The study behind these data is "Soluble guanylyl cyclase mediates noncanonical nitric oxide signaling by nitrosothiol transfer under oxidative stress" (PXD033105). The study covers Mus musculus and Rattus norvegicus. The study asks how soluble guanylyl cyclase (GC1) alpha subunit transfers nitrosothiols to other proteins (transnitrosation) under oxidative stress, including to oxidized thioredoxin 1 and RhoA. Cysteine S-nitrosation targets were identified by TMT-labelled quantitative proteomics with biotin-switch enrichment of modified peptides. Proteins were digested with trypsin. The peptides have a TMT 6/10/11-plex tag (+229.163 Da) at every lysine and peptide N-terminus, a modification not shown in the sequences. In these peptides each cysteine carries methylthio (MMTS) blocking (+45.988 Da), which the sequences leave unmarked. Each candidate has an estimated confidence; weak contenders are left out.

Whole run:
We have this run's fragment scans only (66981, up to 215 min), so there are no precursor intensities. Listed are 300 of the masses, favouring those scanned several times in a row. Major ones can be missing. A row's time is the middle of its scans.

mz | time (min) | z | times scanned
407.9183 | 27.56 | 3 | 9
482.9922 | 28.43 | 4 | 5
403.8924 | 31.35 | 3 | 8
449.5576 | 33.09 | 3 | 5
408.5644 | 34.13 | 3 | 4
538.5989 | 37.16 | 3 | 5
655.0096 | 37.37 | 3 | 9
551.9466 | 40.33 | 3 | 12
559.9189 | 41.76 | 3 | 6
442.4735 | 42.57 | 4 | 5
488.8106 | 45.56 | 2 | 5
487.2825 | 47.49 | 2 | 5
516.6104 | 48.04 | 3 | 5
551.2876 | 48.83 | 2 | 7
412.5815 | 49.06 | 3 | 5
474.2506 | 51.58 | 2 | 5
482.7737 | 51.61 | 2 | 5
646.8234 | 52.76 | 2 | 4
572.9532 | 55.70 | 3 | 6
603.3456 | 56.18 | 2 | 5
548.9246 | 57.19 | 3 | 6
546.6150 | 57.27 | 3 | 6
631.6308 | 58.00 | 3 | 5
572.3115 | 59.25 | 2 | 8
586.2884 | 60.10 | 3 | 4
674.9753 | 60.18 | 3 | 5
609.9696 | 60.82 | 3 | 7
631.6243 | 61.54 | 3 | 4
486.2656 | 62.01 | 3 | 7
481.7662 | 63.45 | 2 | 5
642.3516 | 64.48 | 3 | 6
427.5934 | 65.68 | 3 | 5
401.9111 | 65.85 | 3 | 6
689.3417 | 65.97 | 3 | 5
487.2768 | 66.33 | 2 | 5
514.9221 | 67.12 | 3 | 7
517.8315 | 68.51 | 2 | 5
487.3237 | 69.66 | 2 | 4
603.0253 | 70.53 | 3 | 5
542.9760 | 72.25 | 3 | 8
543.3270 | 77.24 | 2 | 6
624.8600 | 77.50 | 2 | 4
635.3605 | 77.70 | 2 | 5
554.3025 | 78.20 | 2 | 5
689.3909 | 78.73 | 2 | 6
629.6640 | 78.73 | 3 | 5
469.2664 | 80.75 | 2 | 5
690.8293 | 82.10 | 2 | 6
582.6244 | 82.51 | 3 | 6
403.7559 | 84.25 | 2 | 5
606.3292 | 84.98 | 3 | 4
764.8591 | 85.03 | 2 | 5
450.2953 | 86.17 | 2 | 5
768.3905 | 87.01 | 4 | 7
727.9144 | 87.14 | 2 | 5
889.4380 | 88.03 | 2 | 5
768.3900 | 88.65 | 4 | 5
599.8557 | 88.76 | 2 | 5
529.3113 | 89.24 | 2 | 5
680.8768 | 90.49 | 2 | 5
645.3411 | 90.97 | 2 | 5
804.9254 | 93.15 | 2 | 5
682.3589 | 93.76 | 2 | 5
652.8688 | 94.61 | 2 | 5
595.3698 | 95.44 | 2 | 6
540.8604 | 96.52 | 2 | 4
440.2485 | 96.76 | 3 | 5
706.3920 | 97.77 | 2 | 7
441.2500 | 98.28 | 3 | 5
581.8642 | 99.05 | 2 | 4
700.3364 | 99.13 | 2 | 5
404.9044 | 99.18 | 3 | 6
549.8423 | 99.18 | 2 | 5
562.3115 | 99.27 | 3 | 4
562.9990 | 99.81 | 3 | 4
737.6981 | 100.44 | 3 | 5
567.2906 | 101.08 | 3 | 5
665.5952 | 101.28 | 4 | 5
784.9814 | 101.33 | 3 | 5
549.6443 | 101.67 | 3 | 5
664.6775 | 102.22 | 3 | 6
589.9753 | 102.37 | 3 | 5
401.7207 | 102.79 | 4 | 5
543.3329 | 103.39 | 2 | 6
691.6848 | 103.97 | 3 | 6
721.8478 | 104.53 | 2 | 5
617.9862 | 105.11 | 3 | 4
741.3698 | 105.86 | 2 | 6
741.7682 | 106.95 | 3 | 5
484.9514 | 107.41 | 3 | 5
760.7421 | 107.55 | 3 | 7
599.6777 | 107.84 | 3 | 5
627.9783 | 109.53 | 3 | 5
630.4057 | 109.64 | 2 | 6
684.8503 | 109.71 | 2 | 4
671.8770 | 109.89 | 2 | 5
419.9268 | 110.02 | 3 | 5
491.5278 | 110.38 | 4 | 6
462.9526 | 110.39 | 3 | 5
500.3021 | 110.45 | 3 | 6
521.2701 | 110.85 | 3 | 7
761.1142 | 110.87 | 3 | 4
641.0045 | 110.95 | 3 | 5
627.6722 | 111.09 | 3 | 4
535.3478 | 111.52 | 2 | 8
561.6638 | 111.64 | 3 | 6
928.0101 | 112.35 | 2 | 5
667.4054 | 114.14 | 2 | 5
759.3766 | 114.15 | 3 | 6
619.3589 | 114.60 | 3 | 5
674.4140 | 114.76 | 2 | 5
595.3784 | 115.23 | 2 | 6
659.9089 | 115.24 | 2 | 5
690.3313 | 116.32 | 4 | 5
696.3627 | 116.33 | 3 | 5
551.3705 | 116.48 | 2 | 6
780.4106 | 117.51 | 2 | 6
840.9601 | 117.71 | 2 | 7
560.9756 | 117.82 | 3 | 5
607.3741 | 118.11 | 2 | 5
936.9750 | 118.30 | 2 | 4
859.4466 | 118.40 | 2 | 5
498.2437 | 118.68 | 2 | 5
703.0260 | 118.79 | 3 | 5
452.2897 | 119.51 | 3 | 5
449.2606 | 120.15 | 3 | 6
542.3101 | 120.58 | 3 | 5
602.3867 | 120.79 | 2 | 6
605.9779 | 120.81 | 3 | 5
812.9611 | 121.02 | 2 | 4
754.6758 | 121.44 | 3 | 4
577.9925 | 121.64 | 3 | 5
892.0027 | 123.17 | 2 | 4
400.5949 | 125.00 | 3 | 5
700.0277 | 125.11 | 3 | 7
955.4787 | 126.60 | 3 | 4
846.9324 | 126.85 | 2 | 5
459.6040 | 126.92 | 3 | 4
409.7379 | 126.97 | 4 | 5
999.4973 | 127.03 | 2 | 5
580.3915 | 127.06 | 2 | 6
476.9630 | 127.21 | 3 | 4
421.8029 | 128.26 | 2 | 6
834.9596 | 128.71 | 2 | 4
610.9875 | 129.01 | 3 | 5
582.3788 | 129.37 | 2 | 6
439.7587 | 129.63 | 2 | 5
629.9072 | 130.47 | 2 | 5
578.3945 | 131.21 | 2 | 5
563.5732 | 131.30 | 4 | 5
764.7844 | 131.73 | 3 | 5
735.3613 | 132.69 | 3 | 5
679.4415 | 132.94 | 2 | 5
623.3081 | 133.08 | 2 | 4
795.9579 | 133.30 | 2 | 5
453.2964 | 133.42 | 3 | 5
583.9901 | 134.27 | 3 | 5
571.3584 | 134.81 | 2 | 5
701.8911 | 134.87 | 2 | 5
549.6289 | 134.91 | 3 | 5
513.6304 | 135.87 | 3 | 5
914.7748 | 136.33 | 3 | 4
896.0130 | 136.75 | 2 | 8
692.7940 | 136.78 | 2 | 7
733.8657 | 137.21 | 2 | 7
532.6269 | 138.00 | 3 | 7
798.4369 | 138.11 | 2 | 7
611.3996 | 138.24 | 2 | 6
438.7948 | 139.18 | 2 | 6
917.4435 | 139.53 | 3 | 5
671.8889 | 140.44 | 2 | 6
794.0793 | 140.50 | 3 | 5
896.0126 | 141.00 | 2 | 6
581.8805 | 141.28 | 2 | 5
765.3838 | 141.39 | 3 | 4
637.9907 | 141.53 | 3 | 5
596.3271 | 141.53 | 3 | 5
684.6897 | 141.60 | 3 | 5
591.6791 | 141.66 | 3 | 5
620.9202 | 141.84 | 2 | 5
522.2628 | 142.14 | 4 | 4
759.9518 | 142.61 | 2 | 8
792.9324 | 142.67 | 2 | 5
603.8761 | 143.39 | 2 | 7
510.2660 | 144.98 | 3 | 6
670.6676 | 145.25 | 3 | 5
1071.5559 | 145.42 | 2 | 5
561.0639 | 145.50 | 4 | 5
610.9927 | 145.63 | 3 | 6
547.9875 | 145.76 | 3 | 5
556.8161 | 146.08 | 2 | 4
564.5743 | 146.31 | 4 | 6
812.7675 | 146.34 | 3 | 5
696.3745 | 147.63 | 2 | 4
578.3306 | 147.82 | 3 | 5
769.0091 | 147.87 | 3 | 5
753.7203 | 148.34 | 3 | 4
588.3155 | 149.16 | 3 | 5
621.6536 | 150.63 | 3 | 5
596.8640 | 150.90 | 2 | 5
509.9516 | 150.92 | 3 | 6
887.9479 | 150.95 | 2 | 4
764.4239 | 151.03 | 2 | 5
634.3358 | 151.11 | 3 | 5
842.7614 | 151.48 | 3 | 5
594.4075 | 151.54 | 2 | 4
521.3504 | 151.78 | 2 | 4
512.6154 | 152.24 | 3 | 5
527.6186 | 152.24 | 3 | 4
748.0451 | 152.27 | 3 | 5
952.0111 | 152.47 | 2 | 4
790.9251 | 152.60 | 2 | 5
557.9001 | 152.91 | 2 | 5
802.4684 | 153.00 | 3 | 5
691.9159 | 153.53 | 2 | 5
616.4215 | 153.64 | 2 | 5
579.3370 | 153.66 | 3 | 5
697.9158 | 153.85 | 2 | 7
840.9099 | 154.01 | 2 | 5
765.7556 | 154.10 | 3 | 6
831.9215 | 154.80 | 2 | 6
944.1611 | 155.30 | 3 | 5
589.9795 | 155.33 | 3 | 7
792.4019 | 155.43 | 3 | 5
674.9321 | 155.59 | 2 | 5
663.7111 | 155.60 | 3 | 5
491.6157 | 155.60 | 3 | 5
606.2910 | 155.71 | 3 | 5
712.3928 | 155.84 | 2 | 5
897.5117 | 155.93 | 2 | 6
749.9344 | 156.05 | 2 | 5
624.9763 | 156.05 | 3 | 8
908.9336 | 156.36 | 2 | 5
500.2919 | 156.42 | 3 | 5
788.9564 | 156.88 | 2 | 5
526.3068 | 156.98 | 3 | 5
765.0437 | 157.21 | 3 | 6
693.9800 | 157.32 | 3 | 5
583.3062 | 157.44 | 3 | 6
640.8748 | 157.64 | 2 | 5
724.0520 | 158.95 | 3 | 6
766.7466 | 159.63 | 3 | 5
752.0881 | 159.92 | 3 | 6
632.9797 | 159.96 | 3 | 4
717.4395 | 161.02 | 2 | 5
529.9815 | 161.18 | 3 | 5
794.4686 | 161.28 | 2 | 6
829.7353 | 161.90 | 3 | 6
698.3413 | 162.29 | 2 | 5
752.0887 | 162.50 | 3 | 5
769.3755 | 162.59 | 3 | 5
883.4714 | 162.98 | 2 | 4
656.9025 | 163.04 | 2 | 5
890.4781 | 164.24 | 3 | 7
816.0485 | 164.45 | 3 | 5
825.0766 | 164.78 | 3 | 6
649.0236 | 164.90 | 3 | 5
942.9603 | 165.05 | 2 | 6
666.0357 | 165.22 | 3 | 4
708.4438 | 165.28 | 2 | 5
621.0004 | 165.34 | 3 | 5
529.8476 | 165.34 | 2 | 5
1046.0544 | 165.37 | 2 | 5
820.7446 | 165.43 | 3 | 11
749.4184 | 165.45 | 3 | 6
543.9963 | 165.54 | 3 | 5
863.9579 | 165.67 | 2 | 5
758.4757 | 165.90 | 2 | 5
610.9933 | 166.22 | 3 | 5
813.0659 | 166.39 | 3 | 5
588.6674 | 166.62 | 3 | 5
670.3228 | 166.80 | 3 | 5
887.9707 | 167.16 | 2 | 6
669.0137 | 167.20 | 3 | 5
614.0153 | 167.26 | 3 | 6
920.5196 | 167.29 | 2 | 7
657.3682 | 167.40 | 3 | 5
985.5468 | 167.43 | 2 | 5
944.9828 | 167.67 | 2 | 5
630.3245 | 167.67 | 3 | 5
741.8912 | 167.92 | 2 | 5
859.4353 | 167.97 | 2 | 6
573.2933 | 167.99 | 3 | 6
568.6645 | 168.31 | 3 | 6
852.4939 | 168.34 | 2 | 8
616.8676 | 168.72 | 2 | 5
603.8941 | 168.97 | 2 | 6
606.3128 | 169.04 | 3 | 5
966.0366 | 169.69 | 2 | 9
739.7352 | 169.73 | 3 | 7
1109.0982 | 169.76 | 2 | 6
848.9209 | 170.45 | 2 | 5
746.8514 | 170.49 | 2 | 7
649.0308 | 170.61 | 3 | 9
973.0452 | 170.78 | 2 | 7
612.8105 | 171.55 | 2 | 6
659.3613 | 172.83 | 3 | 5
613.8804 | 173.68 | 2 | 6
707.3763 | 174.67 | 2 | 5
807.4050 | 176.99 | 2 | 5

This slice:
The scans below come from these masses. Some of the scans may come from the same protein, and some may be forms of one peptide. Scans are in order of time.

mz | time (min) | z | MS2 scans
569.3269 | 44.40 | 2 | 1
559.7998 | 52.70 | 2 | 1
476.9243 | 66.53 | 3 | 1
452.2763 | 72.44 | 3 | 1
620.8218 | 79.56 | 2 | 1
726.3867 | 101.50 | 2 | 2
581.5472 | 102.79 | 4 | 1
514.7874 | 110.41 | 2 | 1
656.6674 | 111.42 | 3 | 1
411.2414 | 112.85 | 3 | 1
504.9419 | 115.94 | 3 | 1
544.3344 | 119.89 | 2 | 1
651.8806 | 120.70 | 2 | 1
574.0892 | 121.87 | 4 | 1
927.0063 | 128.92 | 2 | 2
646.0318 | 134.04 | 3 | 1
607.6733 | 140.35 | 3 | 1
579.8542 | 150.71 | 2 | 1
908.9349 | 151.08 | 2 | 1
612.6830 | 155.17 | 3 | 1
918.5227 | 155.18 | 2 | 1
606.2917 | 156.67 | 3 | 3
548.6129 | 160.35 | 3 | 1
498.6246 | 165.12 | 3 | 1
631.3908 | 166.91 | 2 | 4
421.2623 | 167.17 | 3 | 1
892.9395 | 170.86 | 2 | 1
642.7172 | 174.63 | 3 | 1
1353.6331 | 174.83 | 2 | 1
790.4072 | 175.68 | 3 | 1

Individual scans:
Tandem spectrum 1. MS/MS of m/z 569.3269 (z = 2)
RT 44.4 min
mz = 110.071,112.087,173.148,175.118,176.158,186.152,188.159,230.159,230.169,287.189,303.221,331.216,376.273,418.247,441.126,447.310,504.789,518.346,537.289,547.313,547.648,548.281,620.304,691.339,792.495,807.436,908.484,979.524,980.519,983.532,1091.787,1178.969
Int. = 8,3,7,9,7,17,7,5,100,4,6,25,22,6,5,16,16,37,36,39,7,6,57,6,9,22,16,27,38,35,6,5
Peak identities: 230.17 -> tag ion, 303.22 -> a1+, 331.22 -> b1+, 376.27 -> y1+, 418.25 -> b2+, 447.31 -> y2+, 518.35 -> y3+, 620.30 -> b4+, 691.34 -> b5+, 807.44 -> y6+
Peptide: TSSDAAK
Assignment confidence: high, 99%

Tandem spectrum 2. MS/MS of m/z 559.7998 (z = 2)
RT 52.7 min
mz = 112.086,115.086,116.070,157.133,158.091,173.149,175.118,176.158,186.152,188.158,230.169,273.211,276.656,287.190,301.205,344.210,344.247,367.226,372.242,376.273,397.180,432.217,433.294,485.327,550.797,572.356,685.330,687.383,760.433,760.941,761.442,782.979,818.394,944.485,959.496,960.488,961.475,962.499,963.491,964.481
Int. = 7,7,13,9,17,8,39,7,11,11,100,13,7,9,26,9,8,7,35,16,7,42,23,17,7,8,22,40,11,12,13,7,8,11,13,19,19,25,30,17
Peak identities: 112.09 -> immonium R-NH3, 158.09 -> y1-NH3+, 175.12 -> y1+, 230.17 -> tag ion, 273.21 -> a1+, 301.21 -> b1+, 344.25 -> a2+, 372.24 -> b2+, 432.22 -> y3+, 485.33 -> b3+, 550.80 -> precursor-H2O++, 572.36 -> b4+, 687.38 -> b5+, 818.39 -> y7+, 944.49 -> b7+
Peptide: AAISDQER
Assignment confidence: high, 99%

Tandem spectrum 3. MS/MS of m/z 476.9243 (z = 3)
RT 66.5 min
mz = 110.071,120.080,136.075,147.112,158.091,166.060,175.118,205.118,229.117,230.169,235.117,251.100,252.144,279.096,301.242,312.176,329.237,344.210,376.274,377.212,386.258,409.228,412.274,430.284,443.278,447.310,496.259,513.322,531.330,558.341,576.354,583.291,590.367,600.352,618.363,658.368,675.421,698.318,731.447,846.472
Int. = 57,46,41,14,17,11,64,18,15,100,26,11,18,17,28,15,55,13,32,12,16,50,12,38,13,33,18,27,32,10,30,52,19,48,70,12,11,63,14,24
Peak identities: 110.07 -> immonium H, 158.09 -> y1-NH3+, 175.12 -> y1+, 205.12 -> y3++, 229.12 -> int. LD, 230.17 -> tag ion, 235.12 -> int. PH, 301.24 -> a1+, 312.18 -> y2+, 329.24 -> b1+, 409.23 -> y3+, 412.27 -> b2-H2O+, 430.28 -> b2+, 496.26 -> y4+, 513.32 -> b3-H2O+, 531.33 -> b3+, 583.29 -> y5+, 590.37 -> a4+, 600.35 -> b4-H2O+, 618.36 -> b4+, 698.32 -> y6+, 731.45 -> b5+, 846.47 -> b6+
Peptide: VTTSLDSSPHR
Assignment confidence: high, 99%

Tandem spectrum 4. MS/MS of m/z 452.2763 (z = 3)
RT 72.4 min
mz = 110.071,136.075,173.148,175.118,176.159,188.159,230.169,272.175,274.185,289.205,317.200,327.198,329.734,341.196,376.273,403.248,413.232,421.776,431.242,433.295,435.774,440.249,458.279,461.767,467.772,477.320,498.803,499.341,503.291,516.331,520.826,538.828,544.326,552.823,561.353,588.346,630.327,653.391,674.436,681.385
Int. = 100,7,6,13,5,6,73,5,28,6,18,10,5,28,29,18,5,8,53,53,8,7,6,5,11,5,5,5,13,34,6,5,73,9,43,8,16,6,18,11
Peak identities: 110.07 -> immonium H, 230.17 -> tag ion, 289.21 -> a1+, 317.20 -> b1+, 341.20 -> b4++, 376.27 -> y1+, 403.25 -> a2+, 413.23 -> b2-H2O+, 431.24 -> b2+, 433.30 -> y2+, 461.77 -> b6++, 516.33 -> a3+, 544.33 -> b3+, 561.35 -> y3+, 653.39 -> a4+, 674.44 -> y4+, 681.39 -> b4+
Peptide: SNIHLQGK
Assignment confidence: high, 99%

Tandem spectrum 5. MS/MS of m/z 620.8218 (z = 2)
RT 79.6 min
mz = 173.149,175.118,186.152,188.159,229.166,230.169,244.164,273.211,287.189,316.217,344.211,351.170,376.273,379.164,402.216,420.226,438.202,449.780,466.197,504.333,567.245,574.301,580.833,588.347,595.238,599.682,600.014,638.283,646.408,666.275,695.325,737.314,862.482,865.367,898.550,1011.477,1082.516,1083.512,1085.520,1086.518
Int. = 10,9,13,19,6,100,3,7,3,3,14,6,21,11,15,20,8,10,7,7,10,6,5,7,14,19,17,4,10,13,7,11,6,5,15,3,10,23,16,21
Peak identities: 230.17 -> tag ion, 351.17 -> a1+, 376.27 -> y1+, 379.16 -> b1+, 438.20 -> a2+, 466.20 -> b2+, 504.33 -> y2+, 567.25 -> a3+, 595.24 -> b3+, 638.28 -> a4+, 646.41 -> y4+, 666.28 -> b4+, 737.31 -> b5+, 862.48 -> y6+, 865.37 -> b6+
Peptide: CSEAAQK
Assignment confidence: high, 99%

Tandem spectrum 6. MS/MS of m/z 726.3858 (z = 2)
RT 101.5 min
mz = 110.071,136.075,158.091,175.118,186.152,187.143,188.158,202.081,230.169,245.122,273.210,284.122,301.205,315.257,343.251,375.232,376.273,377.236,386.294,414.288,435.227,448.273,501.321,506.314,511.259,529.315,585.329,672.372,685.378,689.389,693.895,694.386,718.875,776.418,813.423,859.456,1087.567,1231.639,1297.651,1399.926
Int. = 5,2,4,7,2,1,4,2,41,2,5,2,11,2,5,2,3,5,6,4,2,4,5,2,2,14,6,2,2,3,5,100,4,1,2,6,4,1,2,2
Peak identities: 158.09 -> y1-NH3+, 175.12 -> y1+, 230.17 -> tag ion, 245.12 -> y2-NH3+, 273.21 -> a1+, 301.21 -> b1+, 375.23 -> y3+, 386.29 -> a2+, 414.29 -> b2+, 501.32 -> a3+, 529.32 -> b3+, 689.39 -> y6+, 694.39 -> precursor-CH4SO++, 776.42 -> y7+, 813.42 -> b6-CH4SO+, 859.46 -> y8-CH4SO+, 1087.57 -> y10-CH4SO+
Peptide: AIDM[Oxidation]SNVTLSR
Assignment confidence: high, 99%

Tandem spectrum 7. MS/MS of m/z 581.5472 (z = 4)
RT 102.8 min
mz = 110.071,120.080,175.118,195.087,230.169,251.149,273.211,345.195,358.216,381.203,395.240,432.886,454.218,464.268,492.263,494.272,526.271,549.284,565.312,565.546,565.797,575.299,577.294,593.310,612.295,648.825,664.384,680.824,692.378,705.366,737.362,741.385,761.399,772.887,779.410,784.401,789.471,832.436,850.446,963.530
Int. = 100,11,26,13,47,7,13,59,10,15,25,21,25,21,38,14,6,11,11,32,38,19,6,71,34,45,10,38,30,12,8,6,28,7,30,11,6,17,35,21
Peak identities: 110.07 -> immonium H, 120.08 -> immonium F, 175.12 -> y1+, 195.09 -> int. HG, 230.17 -> tag ion, 251.15 -> int. LH, 345.20 -> b1+, 395.24 -> y4++, 454.22 -> y9+++, 464.27 -> a2+, 492.26 -> b2+, 494.27 -> y6-CH4SO++, 526.27 -> y6++, 565.31 -> a3+, 565.55 -> precursor-CH4SO++++, 565.80 -> precursor-CH4SO++++ M+1, 575.30 -> b3-H2O+, 577.29 -> precursor-NH3++++, 593.31 -> b3+, 612.30 -> y8++, 648.83 -> y9-CH4SO++, 664.38 -> a4+, 680.82 -> y9++, 692.38 -> b4+, 705.37 -> y10-CH4SO++, 737.36 -> y10++, 761.40 -> b5-H2O+, 772.89 -> y11++, 779.41 -> b5+, 789.47 -> y4+, 832.44 -> b6-H2O+, 850.45 -> b6+, 963.53 -> b7+
Peptide: DFTVSALHGDM[Oxidation]DQKER
Assignment confidence: high, 99%

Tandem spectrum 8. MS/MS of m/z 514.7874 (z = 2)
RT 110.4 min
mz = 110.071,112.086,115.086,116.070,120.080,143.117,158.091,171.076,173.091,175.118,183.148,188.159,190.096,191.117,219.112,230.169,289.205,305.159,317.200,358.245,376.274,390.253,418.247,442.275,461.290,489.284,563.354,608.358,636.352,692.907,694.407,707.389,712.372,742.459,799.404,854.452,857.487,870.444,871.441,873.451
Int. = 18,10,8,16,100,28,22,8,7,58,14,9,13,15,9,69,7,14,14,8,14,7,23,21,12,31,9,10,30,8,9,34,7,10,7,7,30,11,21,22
Peak identities: 112.09 -> immonium R-NH3, 120.08 -> immonium F, 158.09 -> y1-NH3+, 173.09 -> int. TA, 175.12 -> y1+, 191.12 -> int. AF-CO, 219.11 -> int. AF, 230.17 -> tag ion, 289.21 -> a1+, 305.16 -> y2-NH3+, 317.20 -> b1+, 390.25 -> a2+, 418.25 -> b2+, 461.29 -> a3+, 489.28 -> b3+, 608.36 -> a4+, 636.35 -> b4+, 707.39 -> b5+, 712.37 -> y6+, 854.45 -> b6+
Peptide: STAFAFR
Assignment confidence: high, 99%

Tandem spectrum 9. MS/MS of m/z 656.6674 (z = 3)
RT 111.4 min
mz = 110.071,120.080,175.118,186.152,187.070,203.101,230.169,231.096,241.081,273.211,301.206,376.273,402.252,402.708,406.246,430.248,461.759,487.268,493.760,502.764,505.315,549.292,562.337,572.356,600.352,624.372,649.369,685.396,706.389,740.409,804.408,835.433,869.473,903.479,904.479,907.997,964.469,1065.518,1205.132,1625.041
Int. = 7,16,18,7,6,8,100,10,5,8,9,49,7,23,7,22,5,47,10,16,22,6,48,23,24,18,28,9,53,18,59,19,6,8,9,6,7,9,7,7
Peak identities: 187.07 -> int. EG, 203.10 -> int. TE-CO, 230.17 -> tag ion, 231.10 -> int. TE, 273.21 -> a1+, 301.21 -> b1+, 376.27 -> y1+, 402.25 -> a2+, 430.25 -> b2+, 487.27 -> b3+, 505.32 -> y2+, 562.34 -> y3+, 572.36 -> a4+, 600.35 -> b4+, 649.37 -> y4+, 706.39 -> y5+, 740.41 -> b6-CH4SO+, 804.41 -> b6+, 835.43 -> y6+, 903.48 -> b7+, 904.48 -> b7+ M+1, 964.47 -> y7+, 1065.52 -> y8+
Peptide: AEGLGM[Oxidation]VTEEGSGEK
Assignment confidence: high, 99%

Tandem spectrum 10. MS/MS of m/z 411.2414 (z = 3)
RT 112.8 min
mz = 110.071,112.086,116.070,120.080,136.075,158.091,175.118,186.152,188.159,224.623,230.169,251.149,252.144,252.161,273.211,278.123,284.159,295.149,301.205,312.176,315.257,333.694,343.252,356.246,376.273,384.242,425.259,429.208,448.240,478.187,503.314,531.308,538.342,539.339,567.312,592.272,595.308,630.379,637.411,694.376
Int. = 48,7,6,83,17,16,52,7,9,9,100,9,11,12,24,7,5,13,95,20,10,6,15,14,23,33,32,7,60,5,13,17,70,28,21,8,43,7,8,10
Peak identities: 110.07 -> immonium H, 112.09 -> immonium R-NH3, 120.08 -> immonium F, 158.09 -> y1-NH3+, 175.12 -> y1+, 230.17 -> tag ion, 251.15 -> int. LH, 273.21 -> a1+, 295.15 -> y2-NH3+, 301.21 -> b1+, 312.18 -> y2+, 384.24 -> b2-CH4SO+, 425.26 -> y3+, 448.24 -> b2+, 531.31 -> b3-CH4SO+, 538.34 -> y4+, 567.31 -> a3+, 595.31 -> b3+, 630.38 -> b4-CH4SO+, 637.41 -> y5+, 694.38 -> b4+
Peptide: AM[Oxidation]FVLLHR
Assignment confidence: high, 99%

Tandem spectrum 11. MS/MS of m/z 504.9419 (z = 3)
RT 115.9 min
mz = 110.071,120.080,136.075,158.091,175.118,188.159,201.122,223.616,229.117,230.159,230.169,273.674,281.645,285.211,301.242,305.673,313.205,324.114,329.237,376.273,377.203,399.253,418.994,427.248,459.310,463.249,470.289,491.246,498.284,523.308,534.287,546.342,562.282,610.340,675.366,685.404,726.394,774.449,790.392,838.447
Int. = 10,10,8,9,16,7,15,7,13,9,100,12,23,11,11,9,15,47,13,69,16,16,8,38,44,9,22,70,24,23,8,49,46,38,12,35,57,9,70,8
Peak identities: 230.17 -> tag ion, 273.67 -> y3-CH4SO++, 305.67 -> y3++, 376.27 -> y1+, 377.20 -> b1+, 427.25 -> b2-CH4SO+, 459.31 -> y2-CH4SO+, 463.25 -> a2+, 491.25 -> b2+, 498.28 -> b3-CH4SO+, 523.31 -> y2+, 534.29 -> a3+, 546.34 -> y3-CH4SO+, 562.28 -> b3+, 610.34 -> y3+, 675.37 -> b4+, 726.39 -> b5-CH4SO+, 774.45 -> y5-CH4SO+, 790.39 -> b5+, 838.45 -> y5+
Peptide: M[Oxidation]NALDLSM[Oxidation]K
Assignment confidence: high, 99%

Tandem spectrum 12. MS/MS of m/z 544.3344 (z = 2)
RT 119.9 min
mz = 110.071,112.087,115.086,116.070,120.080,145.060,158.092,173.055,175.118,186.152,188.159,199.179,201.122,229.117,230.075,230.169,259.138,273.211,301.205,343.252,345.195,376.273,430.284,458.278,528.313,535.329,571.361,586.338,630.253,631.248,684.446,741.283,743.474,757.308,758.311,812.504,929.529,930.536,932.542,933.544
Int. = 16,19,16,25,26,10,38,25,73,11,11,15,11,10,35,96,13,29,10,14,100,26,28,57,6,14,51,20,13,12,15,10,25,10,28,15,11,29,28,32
Peak identities: 112.09 -> immonium R-NH3, 158.09 -> y1-NH3+, 175.12 -> y1+, 230.17 -> tag ion, 259.14 -> y2-NH3+, 345.20 -> b1+, 430.28 -> a2+, 458.28 -> b2+, 535.33 -> precursor-H2O++, 571.36 -> b3+, 684.45 -> b4+, 743.47 -> y6+, 812.50 -> b5+
Peptide: DLLLQTR
Assignment confidence: high, 98%

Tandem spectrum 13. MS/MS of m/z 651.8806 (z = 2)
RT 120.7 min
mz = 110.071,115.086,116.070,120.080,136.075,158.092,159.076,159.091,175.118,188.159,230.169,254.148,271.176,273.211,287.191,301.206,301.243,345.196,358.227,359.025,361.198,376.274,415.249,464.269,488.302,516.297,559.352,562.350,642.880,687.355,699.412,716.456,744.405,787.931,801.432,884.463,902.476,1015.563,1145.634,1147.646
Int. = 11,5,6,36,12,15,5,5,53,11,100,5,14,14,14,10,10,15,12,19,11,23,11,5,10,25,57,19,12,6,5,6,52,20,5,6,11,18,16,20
Peak identities: 158.09 -> y1-NH3+, 159.08 -> int. GT, 175.12 -> y1+, 230.17 -> tag ion, 271.18 -> y2-NH3+, 287.19 -> b1+, 358.23 -> b2+, 415.25 -> b3+, 464.27 -> y9-H2O++, 488.30 -> a4+, 516.30 -> b4+, 559.35 -> y5+, 642.88 -> precursor-H2O++, 744.41 -> b6+, 801.43 -> b7+, 884.46 -> b8-H2O+, 902.48 -> b8+, 1015.56 -> b9+
Peptide: GAGTLDGTLIR
Assignment confidence: high, 99%

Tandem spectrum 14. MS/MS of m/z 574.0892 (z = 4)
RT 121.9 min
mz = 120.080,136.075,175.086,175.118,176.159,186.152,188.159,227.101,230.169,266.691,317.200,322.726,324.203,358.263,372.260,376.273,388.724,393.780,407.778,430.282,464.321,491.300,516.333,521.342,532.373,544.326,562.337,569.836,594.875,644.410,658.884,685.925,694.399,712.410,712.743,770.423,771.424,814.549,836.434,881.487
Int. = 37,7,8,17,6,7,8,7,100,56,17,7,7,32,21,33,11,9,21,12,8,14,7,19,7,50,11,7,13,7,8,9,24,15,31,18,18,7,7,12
Peak identities: 120.08 -> immonium F, 175.12 -> y1+, 230.17 -> tag ion, 266.69 -> y2++, 322.73 -> b2++, 324.20 -> y3++, 372.26 -> b3++, 388.72 -> y4++, 407.78 -> b4++, 464.32 -> b5++, 521.34 -> b6++, 532.37 -> y2+, 569.84 -> precursor-NH3++++, 594.88 -> b7++, 644.41 -> b8++, 685.93 -> b9-H2O++, 814.55 -> b4+, 881.49 -> b12++
Peptide: KGVAINFVTEEDKR
Assignment confidence: high, 99%

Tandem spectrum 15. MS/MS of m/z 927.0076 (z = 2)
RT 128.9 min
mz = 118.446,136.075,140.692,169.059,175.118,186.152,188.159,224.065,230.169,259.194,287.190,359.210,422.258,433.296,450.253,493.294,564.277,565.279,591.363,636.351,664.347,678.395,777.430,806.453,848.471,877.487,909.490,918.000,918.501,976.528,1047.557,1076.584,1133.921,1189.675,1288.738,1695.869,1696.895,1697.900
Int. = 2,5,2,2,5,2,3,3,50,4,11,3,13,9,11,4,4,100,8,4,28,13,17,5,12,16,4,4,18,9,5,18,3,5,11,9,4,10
Peak identities: 136.08 -> immonium Y, 230.17 -> tag ion, 259.19 -> a1+, 287.19 -> b1+, 422.26 -> a2+, 433.30 -> y2+, 450.25 -> b2+, 565.28 -> b3+, 591.36 -> y4+, 636.35 -> a4+, 664.35 -> b4+, 678.40 -> y5+, 777.43 -> b5+, 806.45 -> y6+, 848.47 -> b6+, 877.49 -> y7+, 918.00 -> precursor-H2O++, 918.50 -> precursor-NH3++, 976.53 -> b7+, 1047.56 -> b8+, 1076.58 -> y9+, 1189.68 -> y10+, 1288.74 -> y11+
Peptide: GYDVIAQAQSGTGK
Assignment confidence: high, 99%

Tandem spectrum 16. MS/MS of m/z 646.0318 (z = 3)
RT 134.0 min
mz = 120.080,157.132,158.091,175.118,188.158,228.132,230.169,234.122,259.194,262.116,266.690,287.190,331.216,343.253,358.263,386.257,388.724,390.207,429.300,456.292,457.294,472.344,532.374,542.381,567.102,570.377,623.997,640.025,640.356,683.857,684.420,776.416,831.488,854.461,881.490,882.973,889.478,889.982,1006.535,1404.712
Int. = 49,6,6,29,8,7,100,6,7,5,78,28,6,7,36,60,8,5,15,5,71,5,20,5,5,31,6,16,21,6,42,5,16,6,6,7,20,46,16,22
Against scan 14, the neutral mass is about 357.25 Da lighter. Shared peaks include that scan's y1+, y2+, y2++ and y4++. Moved by the same mass: scan 14's b4+ to 457.29 (b3+ here).
Peak identities: 120.08 -> immonium F, 158.09 -> y1-NH3+, 175.12 -> y1+, 228.13 -> int. IN, 230.17 -> tag ion, 234.12 -> int. NF-CO, 259.19 -> a1+, 262.12 -> int. NF, 266.69 -> y2++, 287.19 -> b1+, 358.26 -> a2+, 386.26 -> b2+, 388.72 -> y4++, 429.30 -> a3+, 457.29 -> b3+, 532.37 -> y2+, 542.38 -> a4+, 570.38 -> b4+, 640.03 -> precursor-H2O+++, 640.36 -> precursor-NH3+++, 683.86 -> y9++, 684.42 -> b5+, 831.49 -> b6+, 881.49 -> b12++, 1006.54 -> y6+, 1404.71 -> b11+
Peptide: GVAINFVTEEDKR
Assignment confidence: high, 99%

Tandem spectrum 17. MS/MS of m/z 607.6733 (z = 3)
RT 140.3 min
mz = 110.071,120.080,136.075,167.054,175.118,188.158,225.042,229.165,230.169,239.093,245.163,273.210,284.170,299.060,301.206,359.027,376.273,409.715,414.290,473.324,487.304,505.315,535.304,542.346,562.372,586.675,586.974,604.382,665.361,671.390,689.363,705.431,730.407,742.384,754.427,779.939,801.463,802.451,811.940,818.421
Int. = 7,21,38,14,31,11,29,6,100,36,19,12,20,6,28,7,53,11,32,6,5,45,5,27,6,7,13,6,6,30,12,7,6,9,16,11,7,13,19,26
Peak identities: 230.17 -> tag ion, 273.21 -> a1+, 301.21 -> b1+, 376.27 -> y1+, 414.29 -> b2+, 487.30 -> y2-H2O+, 505.32 -> y2+, 542.35 -> b3+, 604.38 -> y3+, 671.39 -> b4+, 705.43 -> y4+, 754.43 -> b5-CH4SO+, 801.46 -> y5-H2O+, 802.45 -> y5-NH3+, 818.42 -> b5+
Peptide: ALQEM[Oxidation]LANTVEK
Assignment confidence: high, 99%

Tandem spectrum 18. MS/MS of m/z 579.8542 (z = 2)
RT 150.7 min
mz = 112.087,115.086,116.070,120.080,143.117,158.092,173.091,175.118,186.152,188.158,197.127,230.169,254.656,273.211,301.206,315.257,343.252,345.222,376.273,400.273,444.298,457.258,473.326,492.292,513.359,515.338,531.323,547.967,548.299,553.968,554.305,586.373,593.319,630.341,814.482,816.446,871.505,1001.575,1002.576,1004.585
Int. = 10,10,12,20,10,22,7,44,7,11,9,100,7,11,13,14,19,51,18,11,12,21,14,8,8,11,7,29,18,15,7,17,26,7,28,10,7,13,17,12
Peak identities: 112.09 -> immonium R-NH3, 158.09 -> y1-NH3+, 175.12 -> y1+, 230.17 -> tag ion, 315.26 -> a1+, 343.25 -> b1+, 345.22 -> y3+, 444.30 -> b2+, 515.34 -> b3+, 586.37 -> b4+, 814.48 -> b6+, 816.45 -> y8+, 871.51 -> b7+
Peptide: LTAALDGLR
Assignment confidence: high, 99%

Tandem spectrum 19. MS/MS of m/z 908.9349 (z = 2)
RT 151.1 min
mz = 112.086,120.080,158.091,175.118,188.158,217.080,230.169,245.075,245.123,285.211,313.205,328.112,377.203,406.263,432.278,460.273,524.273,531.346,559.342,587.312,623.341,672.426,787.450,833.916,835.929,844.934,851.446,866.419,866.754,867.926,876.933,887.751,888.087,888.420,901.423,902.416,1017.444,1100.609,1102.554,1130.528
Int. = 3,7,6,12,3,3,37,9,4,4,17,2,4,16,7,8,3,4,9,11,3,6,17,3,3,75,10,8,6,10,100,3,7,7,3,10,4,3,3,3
Peak identities: 112.09 -> immonium R-NH3, 120.08 -> immonium F, 158.09 -> y1-NH3+, 175.12 -> y1+, 230.17 -> tag ion, 245.12 -> y2-NH3+, 377.20 -> b1+, 460.27 -> b2-CH4SO+, 524.27 -> b2+, 559.34 -> b3-CH4SO+, 587.31 -> y5-CH4SO+, 623.34 -> b3+, 672.43 -> b4-CH4SO+, 787.45 -> b5-CH4SO+, 851.45 -> b5+, 876.93 -> precursor-CH4SO++, 902.42 -> y8-CH4SO+, 1017.44 -> y9-CH4SO+, 1102.55 -> b8-CH4SO+, 1130.53 -> y10-CH4SO+
Peptide: M[Oxidation]FVLDEADEM[Oxidation]LSR
Assignment confidence: fairly high, 90%

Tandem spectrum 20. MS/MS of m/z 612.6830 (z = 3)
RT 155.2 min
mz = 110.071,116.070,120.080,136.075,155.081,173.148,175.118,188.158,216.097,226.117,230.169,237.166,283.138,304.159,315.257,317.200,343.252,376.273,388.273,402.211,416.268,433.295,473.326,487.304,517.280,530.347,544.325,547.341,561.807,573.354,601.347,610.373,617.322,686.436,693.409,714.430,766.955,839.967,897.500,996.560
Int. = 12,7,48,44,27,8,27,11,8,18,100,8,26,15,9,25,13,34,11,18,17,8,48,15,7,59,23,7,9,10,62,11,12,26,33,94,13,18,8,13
Peak identities: 120.08 -> immonium F, 136.08 -> immonium Y, 155.08 -> int. PG, 226.12 -> int. PGA, 230.17 -> tag ion, 237.17 -> y2++, 283.14 -> int. PGAG, 317.20 -> b1+, 376.27 -> y1+, 388.27 -> a2+, 416.27 -> b2+, 473.33 -> y2+, 487.30 -> b3+, 530.35 -> y3+, 544.33 -> b4+, 561.81 -> y9++, 573.35 -> a5+, 601.35 -> b5+, 686.44 -> a6+, 693.41 -> y4+, 714.43 -> b6+, 897.50 -> y6+, 996.56 -> b10+
Peptide: SVAGGLPGAGFYGPK
Assignment confidence: low, 50%
Next best: SVAGGIPGAGFYGPK [low, 50%]
I/L variants: identical fragment masses.

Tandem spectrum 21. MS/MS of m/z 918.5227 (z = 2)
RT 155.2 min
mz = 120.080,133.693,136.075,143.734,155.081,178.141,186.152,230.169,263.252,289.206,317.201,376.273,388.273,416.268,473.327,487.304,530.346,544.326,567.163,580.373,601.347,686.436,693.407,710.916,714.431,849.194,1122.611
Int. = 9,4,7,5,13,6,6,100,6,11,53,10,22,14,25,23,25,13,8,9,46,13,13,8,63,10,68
Peak identities: 120.08 -> immonium F, 136.08 -> immonium Y, 155.08 -> int. PG, 230.17 -> tag ion, 289.21 -> a1+, 317.20 -> b1+, 376.27 -> y1+, 388.27 -> a2+, 416.27 -> b2+, 473.33 -> y2+, 487.30 -> b3+, 530.35 -> y3+, 544.33 -> b4+, 601.35 -> b5+, 686.44 -> a6+, 693.41 -> y4+, 714.43 -> b6+, 1122.61 -> y9+
Peptide: SVAGGLPGAGFYGPK
Assignment confidence: low, 50%
Next best: SVAGGIPGAGFYGPK [low, 50%]
I/L variants: identical fragment masses.

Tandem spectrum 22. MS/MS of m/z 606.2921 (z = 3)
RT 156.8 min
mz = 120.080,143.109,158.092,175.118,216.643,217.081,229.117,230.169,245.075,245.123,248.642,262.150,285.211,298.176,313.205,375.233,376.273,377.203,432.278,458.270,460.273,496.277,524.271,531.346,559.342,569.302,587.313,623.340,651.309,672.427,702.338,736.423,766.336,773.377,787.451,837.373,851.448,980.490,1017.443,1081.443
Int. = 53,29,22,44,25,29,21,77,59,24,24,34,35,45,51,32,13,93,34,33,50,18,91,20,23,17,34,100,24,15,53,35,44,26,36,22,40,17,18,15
Same neutral mass as scan 19, at another charge, but 6 min later. Shared peaks include that scan's b1+, b2+, b3+, b5+ and y1+.
Peak identities: 120.08 -> immonium F, 158.09 -> y1-NH3+, 175.12 -> y1+, 217.08 -> int. DE-CO, 229.12 -> int. LD, 230.17 -> tag ion, 245.08 -> int. DE, 245.12 -> y2-NH3+, 262.15 -> y2+, 375.23 -> y3+, 377.20 -> b1+, 458.27 -> y4-CH4SO+, 460.27 -> b2-CH4SO+, 496.28 -> a2+, 524.27 -> b2+, 559.34 -> b3-CH4SO+, 587.31 -> y5-CH4SO+, 623.34 -> b3+, 651.31 -> y5+, 672.43 -> b4-CH4SO+, 702.34 -> y6-CH4SO+, 736.42 -> b4+, 766.34 -> y6+, 773.38 -> y7-CH4SO+, 787.45 -> b5-CH4SO+, 837.37 -> y7+, 851.45 -> b5+, 980.49 -> b6+, 1017.44 -> y9-CH4SO+, 1081.44 -> y9+
Peptide: M[Oxidation]FVLDEADEM[Oxidation]LSR
Assignment confidence: high, 99%

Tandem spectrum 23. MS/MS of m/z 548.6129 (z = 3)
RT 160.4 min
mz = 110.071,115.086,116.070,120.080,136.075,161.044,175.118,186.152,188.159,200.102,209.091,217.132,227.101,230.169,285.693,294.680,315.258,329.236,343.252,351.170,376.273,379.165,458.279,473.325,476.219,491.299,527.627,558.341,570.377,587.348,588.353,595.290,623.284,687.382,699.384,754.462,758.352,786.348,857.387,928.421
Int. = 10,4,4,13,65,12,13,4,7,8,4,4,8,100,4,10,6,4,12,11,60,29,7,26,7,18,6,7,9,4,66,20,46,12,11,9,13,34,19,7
Peak identities: 120.08 -> immonium F, 136.08 -> immonium Y, 200.10 -> int. AQ, 230.17 -> tag ion, 294.68 -> y3++, 351.17 -> a1+, 376.27 -> y1+, 379.17 -> b1+, 476.22 -> b2+, 491.30 -> y2+, 588.35 -> y3+, 595.29 -> a3+, 623.28 -> b3+, 699.38 -> y4-NH3+, 758.35 -> a4+, 786.35 -> b4+, 857.39 -> b5+, 928.42 -> b6+
Peptide: CPFYAAQPDK
Assignment confidence: high, 99%

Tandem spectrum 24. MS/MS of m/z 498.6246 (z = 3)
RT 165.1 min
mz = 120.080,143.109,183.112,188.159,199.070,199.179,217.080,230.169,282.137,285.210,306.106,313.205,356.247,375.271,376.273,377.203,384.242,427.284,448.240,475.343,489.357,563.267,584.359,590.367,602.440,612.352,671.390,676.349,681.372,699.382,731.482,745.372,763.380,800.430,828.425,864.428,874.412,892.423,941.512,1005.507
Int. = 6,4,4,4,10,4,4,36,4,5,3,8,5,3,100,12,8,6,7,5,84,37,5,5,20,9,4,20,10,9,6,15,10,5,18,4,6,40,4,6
Peak identities: 199.07 -> int. SE-H2O, 217.08 -> int. SE, 230.17 -> tag ion, 376.27 -> y1+, 377.20 -> b1+, 384.24 -> b2-CH4SO+, 448.24 -> b2+, 489.36 -> y2+, 563.27 -> b3+, 602.44 -> y3+, 612.35 -> b4-CH4SO+, 676.35 -> b4+, 699.38 -> b5-CH4SO+, 731.48 -> y4+, 745.37 -> b5-H2O+, 763.38 -> b5+, 828.43 -> b6-CH4SO+, 864.43 -> a6+, 874.41 -> b6-H2O+, 892.42 -> b6+, 941.51 -> b7-CH4SO+, 1005.51 -> b7+
Peptide: M[Oxidation]ADLSELLK
Assignment confidence: high, 99%

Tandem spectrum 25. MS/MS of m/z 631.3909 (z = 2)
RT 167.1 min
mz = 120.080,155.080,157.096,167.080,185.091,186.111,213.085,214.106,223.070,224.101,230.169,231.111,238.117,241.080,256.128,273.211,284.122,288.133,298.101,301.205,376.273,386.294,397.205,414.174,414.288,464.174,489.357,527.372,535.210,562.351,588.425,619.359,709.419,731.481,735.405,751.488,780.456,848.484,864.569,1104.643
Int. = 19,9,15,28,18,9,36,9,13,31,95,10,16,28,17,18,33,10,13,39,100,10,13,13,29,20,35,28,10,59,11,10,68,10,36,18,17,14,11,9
Peak identities: 230.17 -> tag ion, 273.21 -> a1+, 301.21 -> b1+, 376.27 -> y1+, 386.29 -> a2+, 414.29 -> b2+, 489.36 -> y2+, 527.37 -> b3+, 735.41 -> y4+, 848.48 -> y5+
Peptide: AILPCIK
Assignment confidence: low, 45%
Next best: AIIPCIK [low, 45%]
I/L variants: identical fragment masses.

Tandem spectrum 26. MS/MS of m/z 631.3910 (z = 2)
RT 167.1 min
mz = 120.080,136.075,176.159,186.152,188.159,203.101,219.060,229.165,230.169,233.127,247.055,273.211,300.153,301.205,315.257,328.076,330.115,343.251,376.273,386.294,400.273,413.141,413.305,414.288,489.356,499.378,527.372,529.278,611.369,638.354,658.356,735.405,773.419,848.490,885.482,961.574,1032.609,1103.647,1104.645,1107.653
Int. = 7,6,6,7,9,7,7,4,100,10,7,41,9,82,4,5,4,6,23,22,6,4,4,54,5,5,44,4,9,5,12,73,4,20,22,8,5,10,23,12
Peak identities: 219.06 -> int. PC-CO, 230.17 -> tag ion, 247.06 -> int. PC, 273.21 -> a1+, 301.21 -> b1+, 376.27 -> y1+, 386.29 -> a2+, 414.29 -> b2+, 489.36 -> y2+, 499.38 -> a3+, 527.37 -> b3+, 638.35 -> y3+, 735.41 -> y4+, 773.42 -> b5+, 848.49 -> y5+, 961.57 -> y6+
Peptide: AILPCIK
Assignment confidence: low, 50%
Next best: AIIPCIK [low, 50%]
I/L variants: identical fragment masses.

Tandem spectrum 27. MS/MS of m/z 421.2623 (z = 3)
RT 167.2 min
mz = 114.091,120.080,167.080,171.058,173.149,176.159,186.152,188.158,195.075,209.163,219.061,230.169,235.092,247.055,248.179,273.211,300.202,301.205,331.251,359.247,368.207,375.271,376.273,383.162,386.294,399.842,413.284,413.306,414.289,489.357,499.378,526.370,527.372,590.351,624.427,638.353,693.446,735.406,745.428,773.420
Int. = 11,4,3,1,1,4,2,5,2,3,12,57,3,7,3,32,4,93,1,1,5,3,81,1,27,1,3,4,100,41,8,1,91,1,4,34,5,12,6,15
Peak identities: 219.06 -> int. PC-CO, 230.17 -> tag ion, 247.06 -> int. PC, 273.21 -> a1+, 301.21 -> b1+, 359.25 -> y1-NH3+, 368.21 -> y4++, 376.27 -> y1+, 386.29 -> a2+, 414.29 -> b2+, 489.36 -> y2+, 499.38 -> a3+, 527.37 -> b3+, 624.43 -> b4+, 638.35 -> y3+, 735.41 -> y4+, 745.43 -> a5+, 773.42 -> b5+
Peptide: AILPCIK
Assignment confidence: low, 50%
Next best: AIIPCIK [low, 50%]
I/L variants: identical fragment masses.

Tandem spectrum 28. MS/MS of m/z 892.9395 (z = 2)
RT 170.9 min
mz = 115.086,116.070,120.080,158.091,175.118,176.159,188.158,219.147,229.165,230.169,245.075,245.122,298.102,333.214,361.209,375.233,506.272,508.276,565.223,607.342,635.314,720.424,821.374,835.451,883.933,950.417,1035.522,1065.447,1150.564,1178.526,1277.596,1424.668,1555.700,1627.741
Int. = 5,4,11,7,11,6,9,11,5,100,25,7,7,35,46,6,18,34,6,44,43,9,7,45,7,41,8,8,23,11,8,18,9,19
Peak identities: 120.08 -> immonium F, 158.09 -> y1-NH3+, 175.12 -> y1+, 230.17 -> tag ion, 245.08 -> int. DE, 245.12 -> y2-NH3+, 333.21 -> a1+, 361.21 -> b1+, 375.23 -> y3+, 506.27 -> y4+, 508.28 -> b2+, 607.34 -> b3+, 635.31 -> y5+, 720.42 -> b4+, 821.37 -> y7+, 835.45 -> b5+, 883.93 -> precursor-H2O++, 950.42 -> y8+, 1035.52 -> b7+, 1065.45 -> y9+, 1150.56 -> b8+, 1178.53 -> y10+, 1277.60 -> y11+, 1424.67 -> y12+
Peptide: MFVLDEADEMLSR
Assignment confidence: high, 99%

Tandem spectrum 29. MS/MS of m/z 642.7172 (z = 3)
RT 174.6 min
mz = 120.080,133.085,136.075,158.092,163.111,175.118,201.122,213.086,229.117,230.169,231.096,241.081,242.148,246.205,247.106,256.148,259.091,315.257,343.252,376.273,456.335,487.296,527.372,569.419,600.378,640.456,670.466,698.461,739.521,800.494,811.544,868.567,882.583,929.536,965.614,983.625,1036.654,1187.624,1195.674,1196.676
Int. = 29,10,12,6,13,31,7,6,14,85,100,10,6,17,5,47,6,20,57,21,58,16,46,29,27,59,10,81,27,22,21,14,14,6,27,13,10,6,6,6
Peak identities: 158.09 -> y1-NH3+, 175.12 -> y1+, 201.12 -> int. SI, 229.12 -> int. VE, 230.17 -> tag ion, 231.10 -> int. EE-CO, 241.08 -> int. EE-H2O, 242.15 -> int. LQ, 259.09 -> int. EE, 315.26 -> a1+, 343.25 -> b1+, 456.34 -> b2+, 487.30 -> y4+, 527.37 -> b3+, 600.38 -> y5+, 640.46 -> b4+, 739.52 -> b5+, 800.49 -> y7+, 868.57 -> b6+, 929.54 -> y8+, 1187.62 -> y10+, 1195.67 -> b9-H2O+, 1196.68 -> b9-H2O+ M+1
Peptide: ILALVEEESILQLAR
Assignment confidence: high, 99%

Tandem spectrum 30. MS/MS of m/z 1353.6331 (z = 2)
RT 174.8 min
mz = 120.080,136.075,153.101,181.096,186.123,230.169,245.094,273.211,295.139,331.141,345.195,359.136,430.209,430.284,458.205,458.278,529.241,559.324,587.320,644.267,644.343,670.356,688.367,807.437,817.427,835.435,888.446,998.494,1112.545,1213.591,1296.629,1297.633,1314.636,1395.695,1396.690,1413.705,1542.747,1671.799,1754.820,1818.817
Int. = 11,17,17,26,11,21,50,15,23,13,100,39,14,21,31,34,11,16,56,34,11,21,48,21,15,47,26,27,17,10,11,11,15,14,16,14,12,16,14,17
Peak identities: 120.08 -> immonium F, 136.08 -> immonium Y, 230.17 -> tag ion, 245.09 -> int. M[Oxidation]P, 345.20 -> b1+, 359.14 -> int. PM[Oxidation]N, 430.28 -> a2+, 458.21 -> int. PM[Oxidation]NV, 458.28 -> b2+, 529.24 -> int. PM[Oxidation]NVA, 559.32 -> a3+, 587.32 -> b3+, 644.27 -> int. PM[Oxidation]NVAD, 670.36 -> b4-H2O+, 688.37 -> b4+, 807.44 -> a5+, 817.43 -> b5-H2O+, 835.44 -> b5+, 888.45 -> y8+, 998.49 -> b6+, 1112.55 -> b7+, 1213.59 -> b8+, 1296.63 -> b9-H2O+, 1297.63 -> b9-H2O+ M+1, 1314.64 -> b9+, 1395.70 -> b10-H2O+, 1396.69 -> b10-NH3+, 1413.71 -> b10+, 1542.75 -> b11+, 1671.80 -> b12+, 1754.82 -> b13-CH4SO+, 1818.82 -> b13+
Peptide: DIETFYNTTVEEM[Oxidation]PM[Oxidation]NVADLI
Assignment confidence: high, 99%

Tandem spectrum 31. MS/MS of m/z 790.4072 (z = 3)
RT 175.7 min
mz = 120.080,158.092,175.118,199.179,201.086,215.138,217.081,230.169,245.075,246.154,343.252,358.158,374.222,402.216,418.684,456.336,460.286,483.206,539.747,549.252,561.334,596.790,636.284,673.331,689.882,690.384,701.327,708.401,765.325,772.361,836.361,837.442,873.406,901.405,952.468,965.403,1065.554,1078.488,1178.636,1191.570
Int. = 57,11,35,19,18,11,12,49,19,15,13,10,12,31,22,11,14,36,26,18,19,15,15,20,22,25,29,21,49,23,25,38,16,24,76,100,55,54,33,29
Peak identities: 120.08 -> immonium F, 158.09 -> y1-NH3+, 175.12 -> y1+, 201.09 -> int. EA, 215.14 -> int. TL, 217.08 -> int. SE, 230.17 -> tag ion, 245.08 -> int. DE, 246.15 -> y2+, 358.16 -> int. LDE, 374.22 -> a2+, 402.22 -> b2+, 460.29 -> y4+, 549.25 -> b3+, 561.33 -> y5+, 636.28 -> b4+, 690.38 -> y6-H2O+, 701.33 -> b5-CH4SO+, 708.40 -> y6+, 765.33 -> b5+, 772.36 -> b6-CH4SO+, 836.36 -> b6+, 837.44 -> y7+, 901.41 -> b7-CH4SO+, 952.47 -> y8+, 965.40 -> b7+, 1065.55 -> y9+, 1078.49 -> b8+, 1178.64 -> y10+, 1191.57 -> b9+
Peptide: GDM[Oxidation]SEAELLILDEFTTLAR
Assignment confidence: high, 99%

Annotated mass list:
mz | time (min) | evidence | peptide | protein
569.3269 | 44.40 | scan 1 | TSSDAAK | Ryr2
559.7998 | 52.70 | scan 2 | AAISDQER | Ryr2
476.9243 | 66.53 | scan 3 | VTTSLDSSPHR | Ryr2
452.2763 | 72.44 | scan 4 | SNIHLQGK | Ryr2
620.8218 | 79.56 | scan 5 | CSEAAQK | Hmox2 (or a close relative)
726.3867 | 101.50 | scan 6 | AIDM[Oxidation]SNVTLSR | Ryr2
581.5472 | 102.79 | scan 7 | DFTVSALHGDM[Oxidation]DQKER | Eif4a2
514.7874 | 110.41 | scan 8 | STAFAFR | Ryr2
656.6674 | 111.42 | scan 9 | AEGLGM[Oxidation]VTEEGSGEK | Ryr2
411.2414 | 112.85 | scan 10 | AM[Oxidation]FVLLHR | Ryr2
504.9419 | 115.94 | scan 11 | M[Oxidation]NALDLSM[Oxidation]K | Hmox2
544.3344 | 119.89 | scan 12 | DLLLQTR | Ryr2
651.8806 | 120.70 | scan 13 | GAGTLDGTLIR | Anxa8
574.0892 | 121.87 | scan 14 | KGVAINFVTEEDKR | Eif4a2
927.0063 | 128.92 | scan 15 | GYDVIAQAQSGTGK | Eif4a2 (or a close relative)
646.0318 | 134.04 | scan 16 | GVAINFVTEEDKR | Eif4a2
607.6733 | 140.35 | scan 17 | ALQEM[Oxidation]LANTVEK | Ryr2
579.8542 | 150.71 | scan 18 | LTAALDGLR | Hdac10
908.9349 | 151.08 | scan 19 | M[Oxidation]FVLDEADEM[Oxidation]LSR | Eif4a2 (or a close relative)
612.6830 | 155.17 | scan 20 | SVAGGLPGAGFYGPK (I or L uncertain) | Ryr2
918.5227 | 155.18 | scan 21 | SVAGGLPGAGFYGPK (I or L uncertain) | Ryr2
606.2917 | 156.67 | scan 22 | M[Oxidation]FVLDEADEM[Oxidation]LSR | Eif4a2 (or a close relative)
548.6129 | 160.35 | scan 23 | CPFYAAQPDK | Hmox2
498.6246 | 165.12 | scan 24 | M[Oxidation]ADLSELLK | Hmox2
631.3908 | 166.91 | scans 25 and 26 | AILPCIK (I or L uncertain) | Eif4a2 (or a close relative)
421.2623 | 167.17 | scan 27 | AILPCIK (I or L uncertain) | Eif4a2 (or a close relative)
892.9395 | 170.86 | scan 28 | MFVLDEADEMLSR | Eif4a2 (or a close relative)
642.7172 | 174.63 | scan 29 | ILALVEEESILQLAR | Hdac10
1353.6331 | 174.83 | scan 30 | DIETFYNTTVEEM[Oxidation]PM[Oxidation]NVADLI | Eif4a2
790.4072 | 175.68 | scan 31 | GDM[Oxidation]SEAELLILDEFTTLAR | Ryr2

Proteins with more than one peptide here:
- Scans 1, 2, 3, 4, 6, 8, 9, 10, 12, 17, 20, 21 and 31: 12 peptides of Ryanodine receptor 2 (Ryr2, B0LPN4, Rattus norvegicus). These scans cover residues 77-88, 319-325, 634-640, 1310-1324, 2075-2082, 2817-2827, 3338-3356, 3434-3441, 3503-3510, 3802-3816 and 4524-4541 of its 4955 residues.
- Scans 5, 11, 23 and 24: 4 peptides of Heme oxygenase 2 (Hmox2, P23711, Rattus norvegicus). These scans cover residues 29-37, 126-132, 205-213 and 264-273 of its 315 residues. 1 of the peptides could also come from a close relative.
- Scans 7, 14, 15, 16, 19, 22, 25, 26, 27, 28 and 30: 7 peptides of Eukaryotic initiation factor 4A-II (Eif4a2, Q5RKI1, Rattus norvegicus). These scans cover residues 63-83, 179-191, 297-312, 370-383 and 387-407 of its 407 residues. 3 of the peptides could also come from a close relative.
- Scans 18 and 29: 2 peptides of Polyamine deacetylase HDAC10 (Hdac10, Q569C4, Rattus norvegicus). These scans cover residues 31-39 and 525-539 of its 588 residues.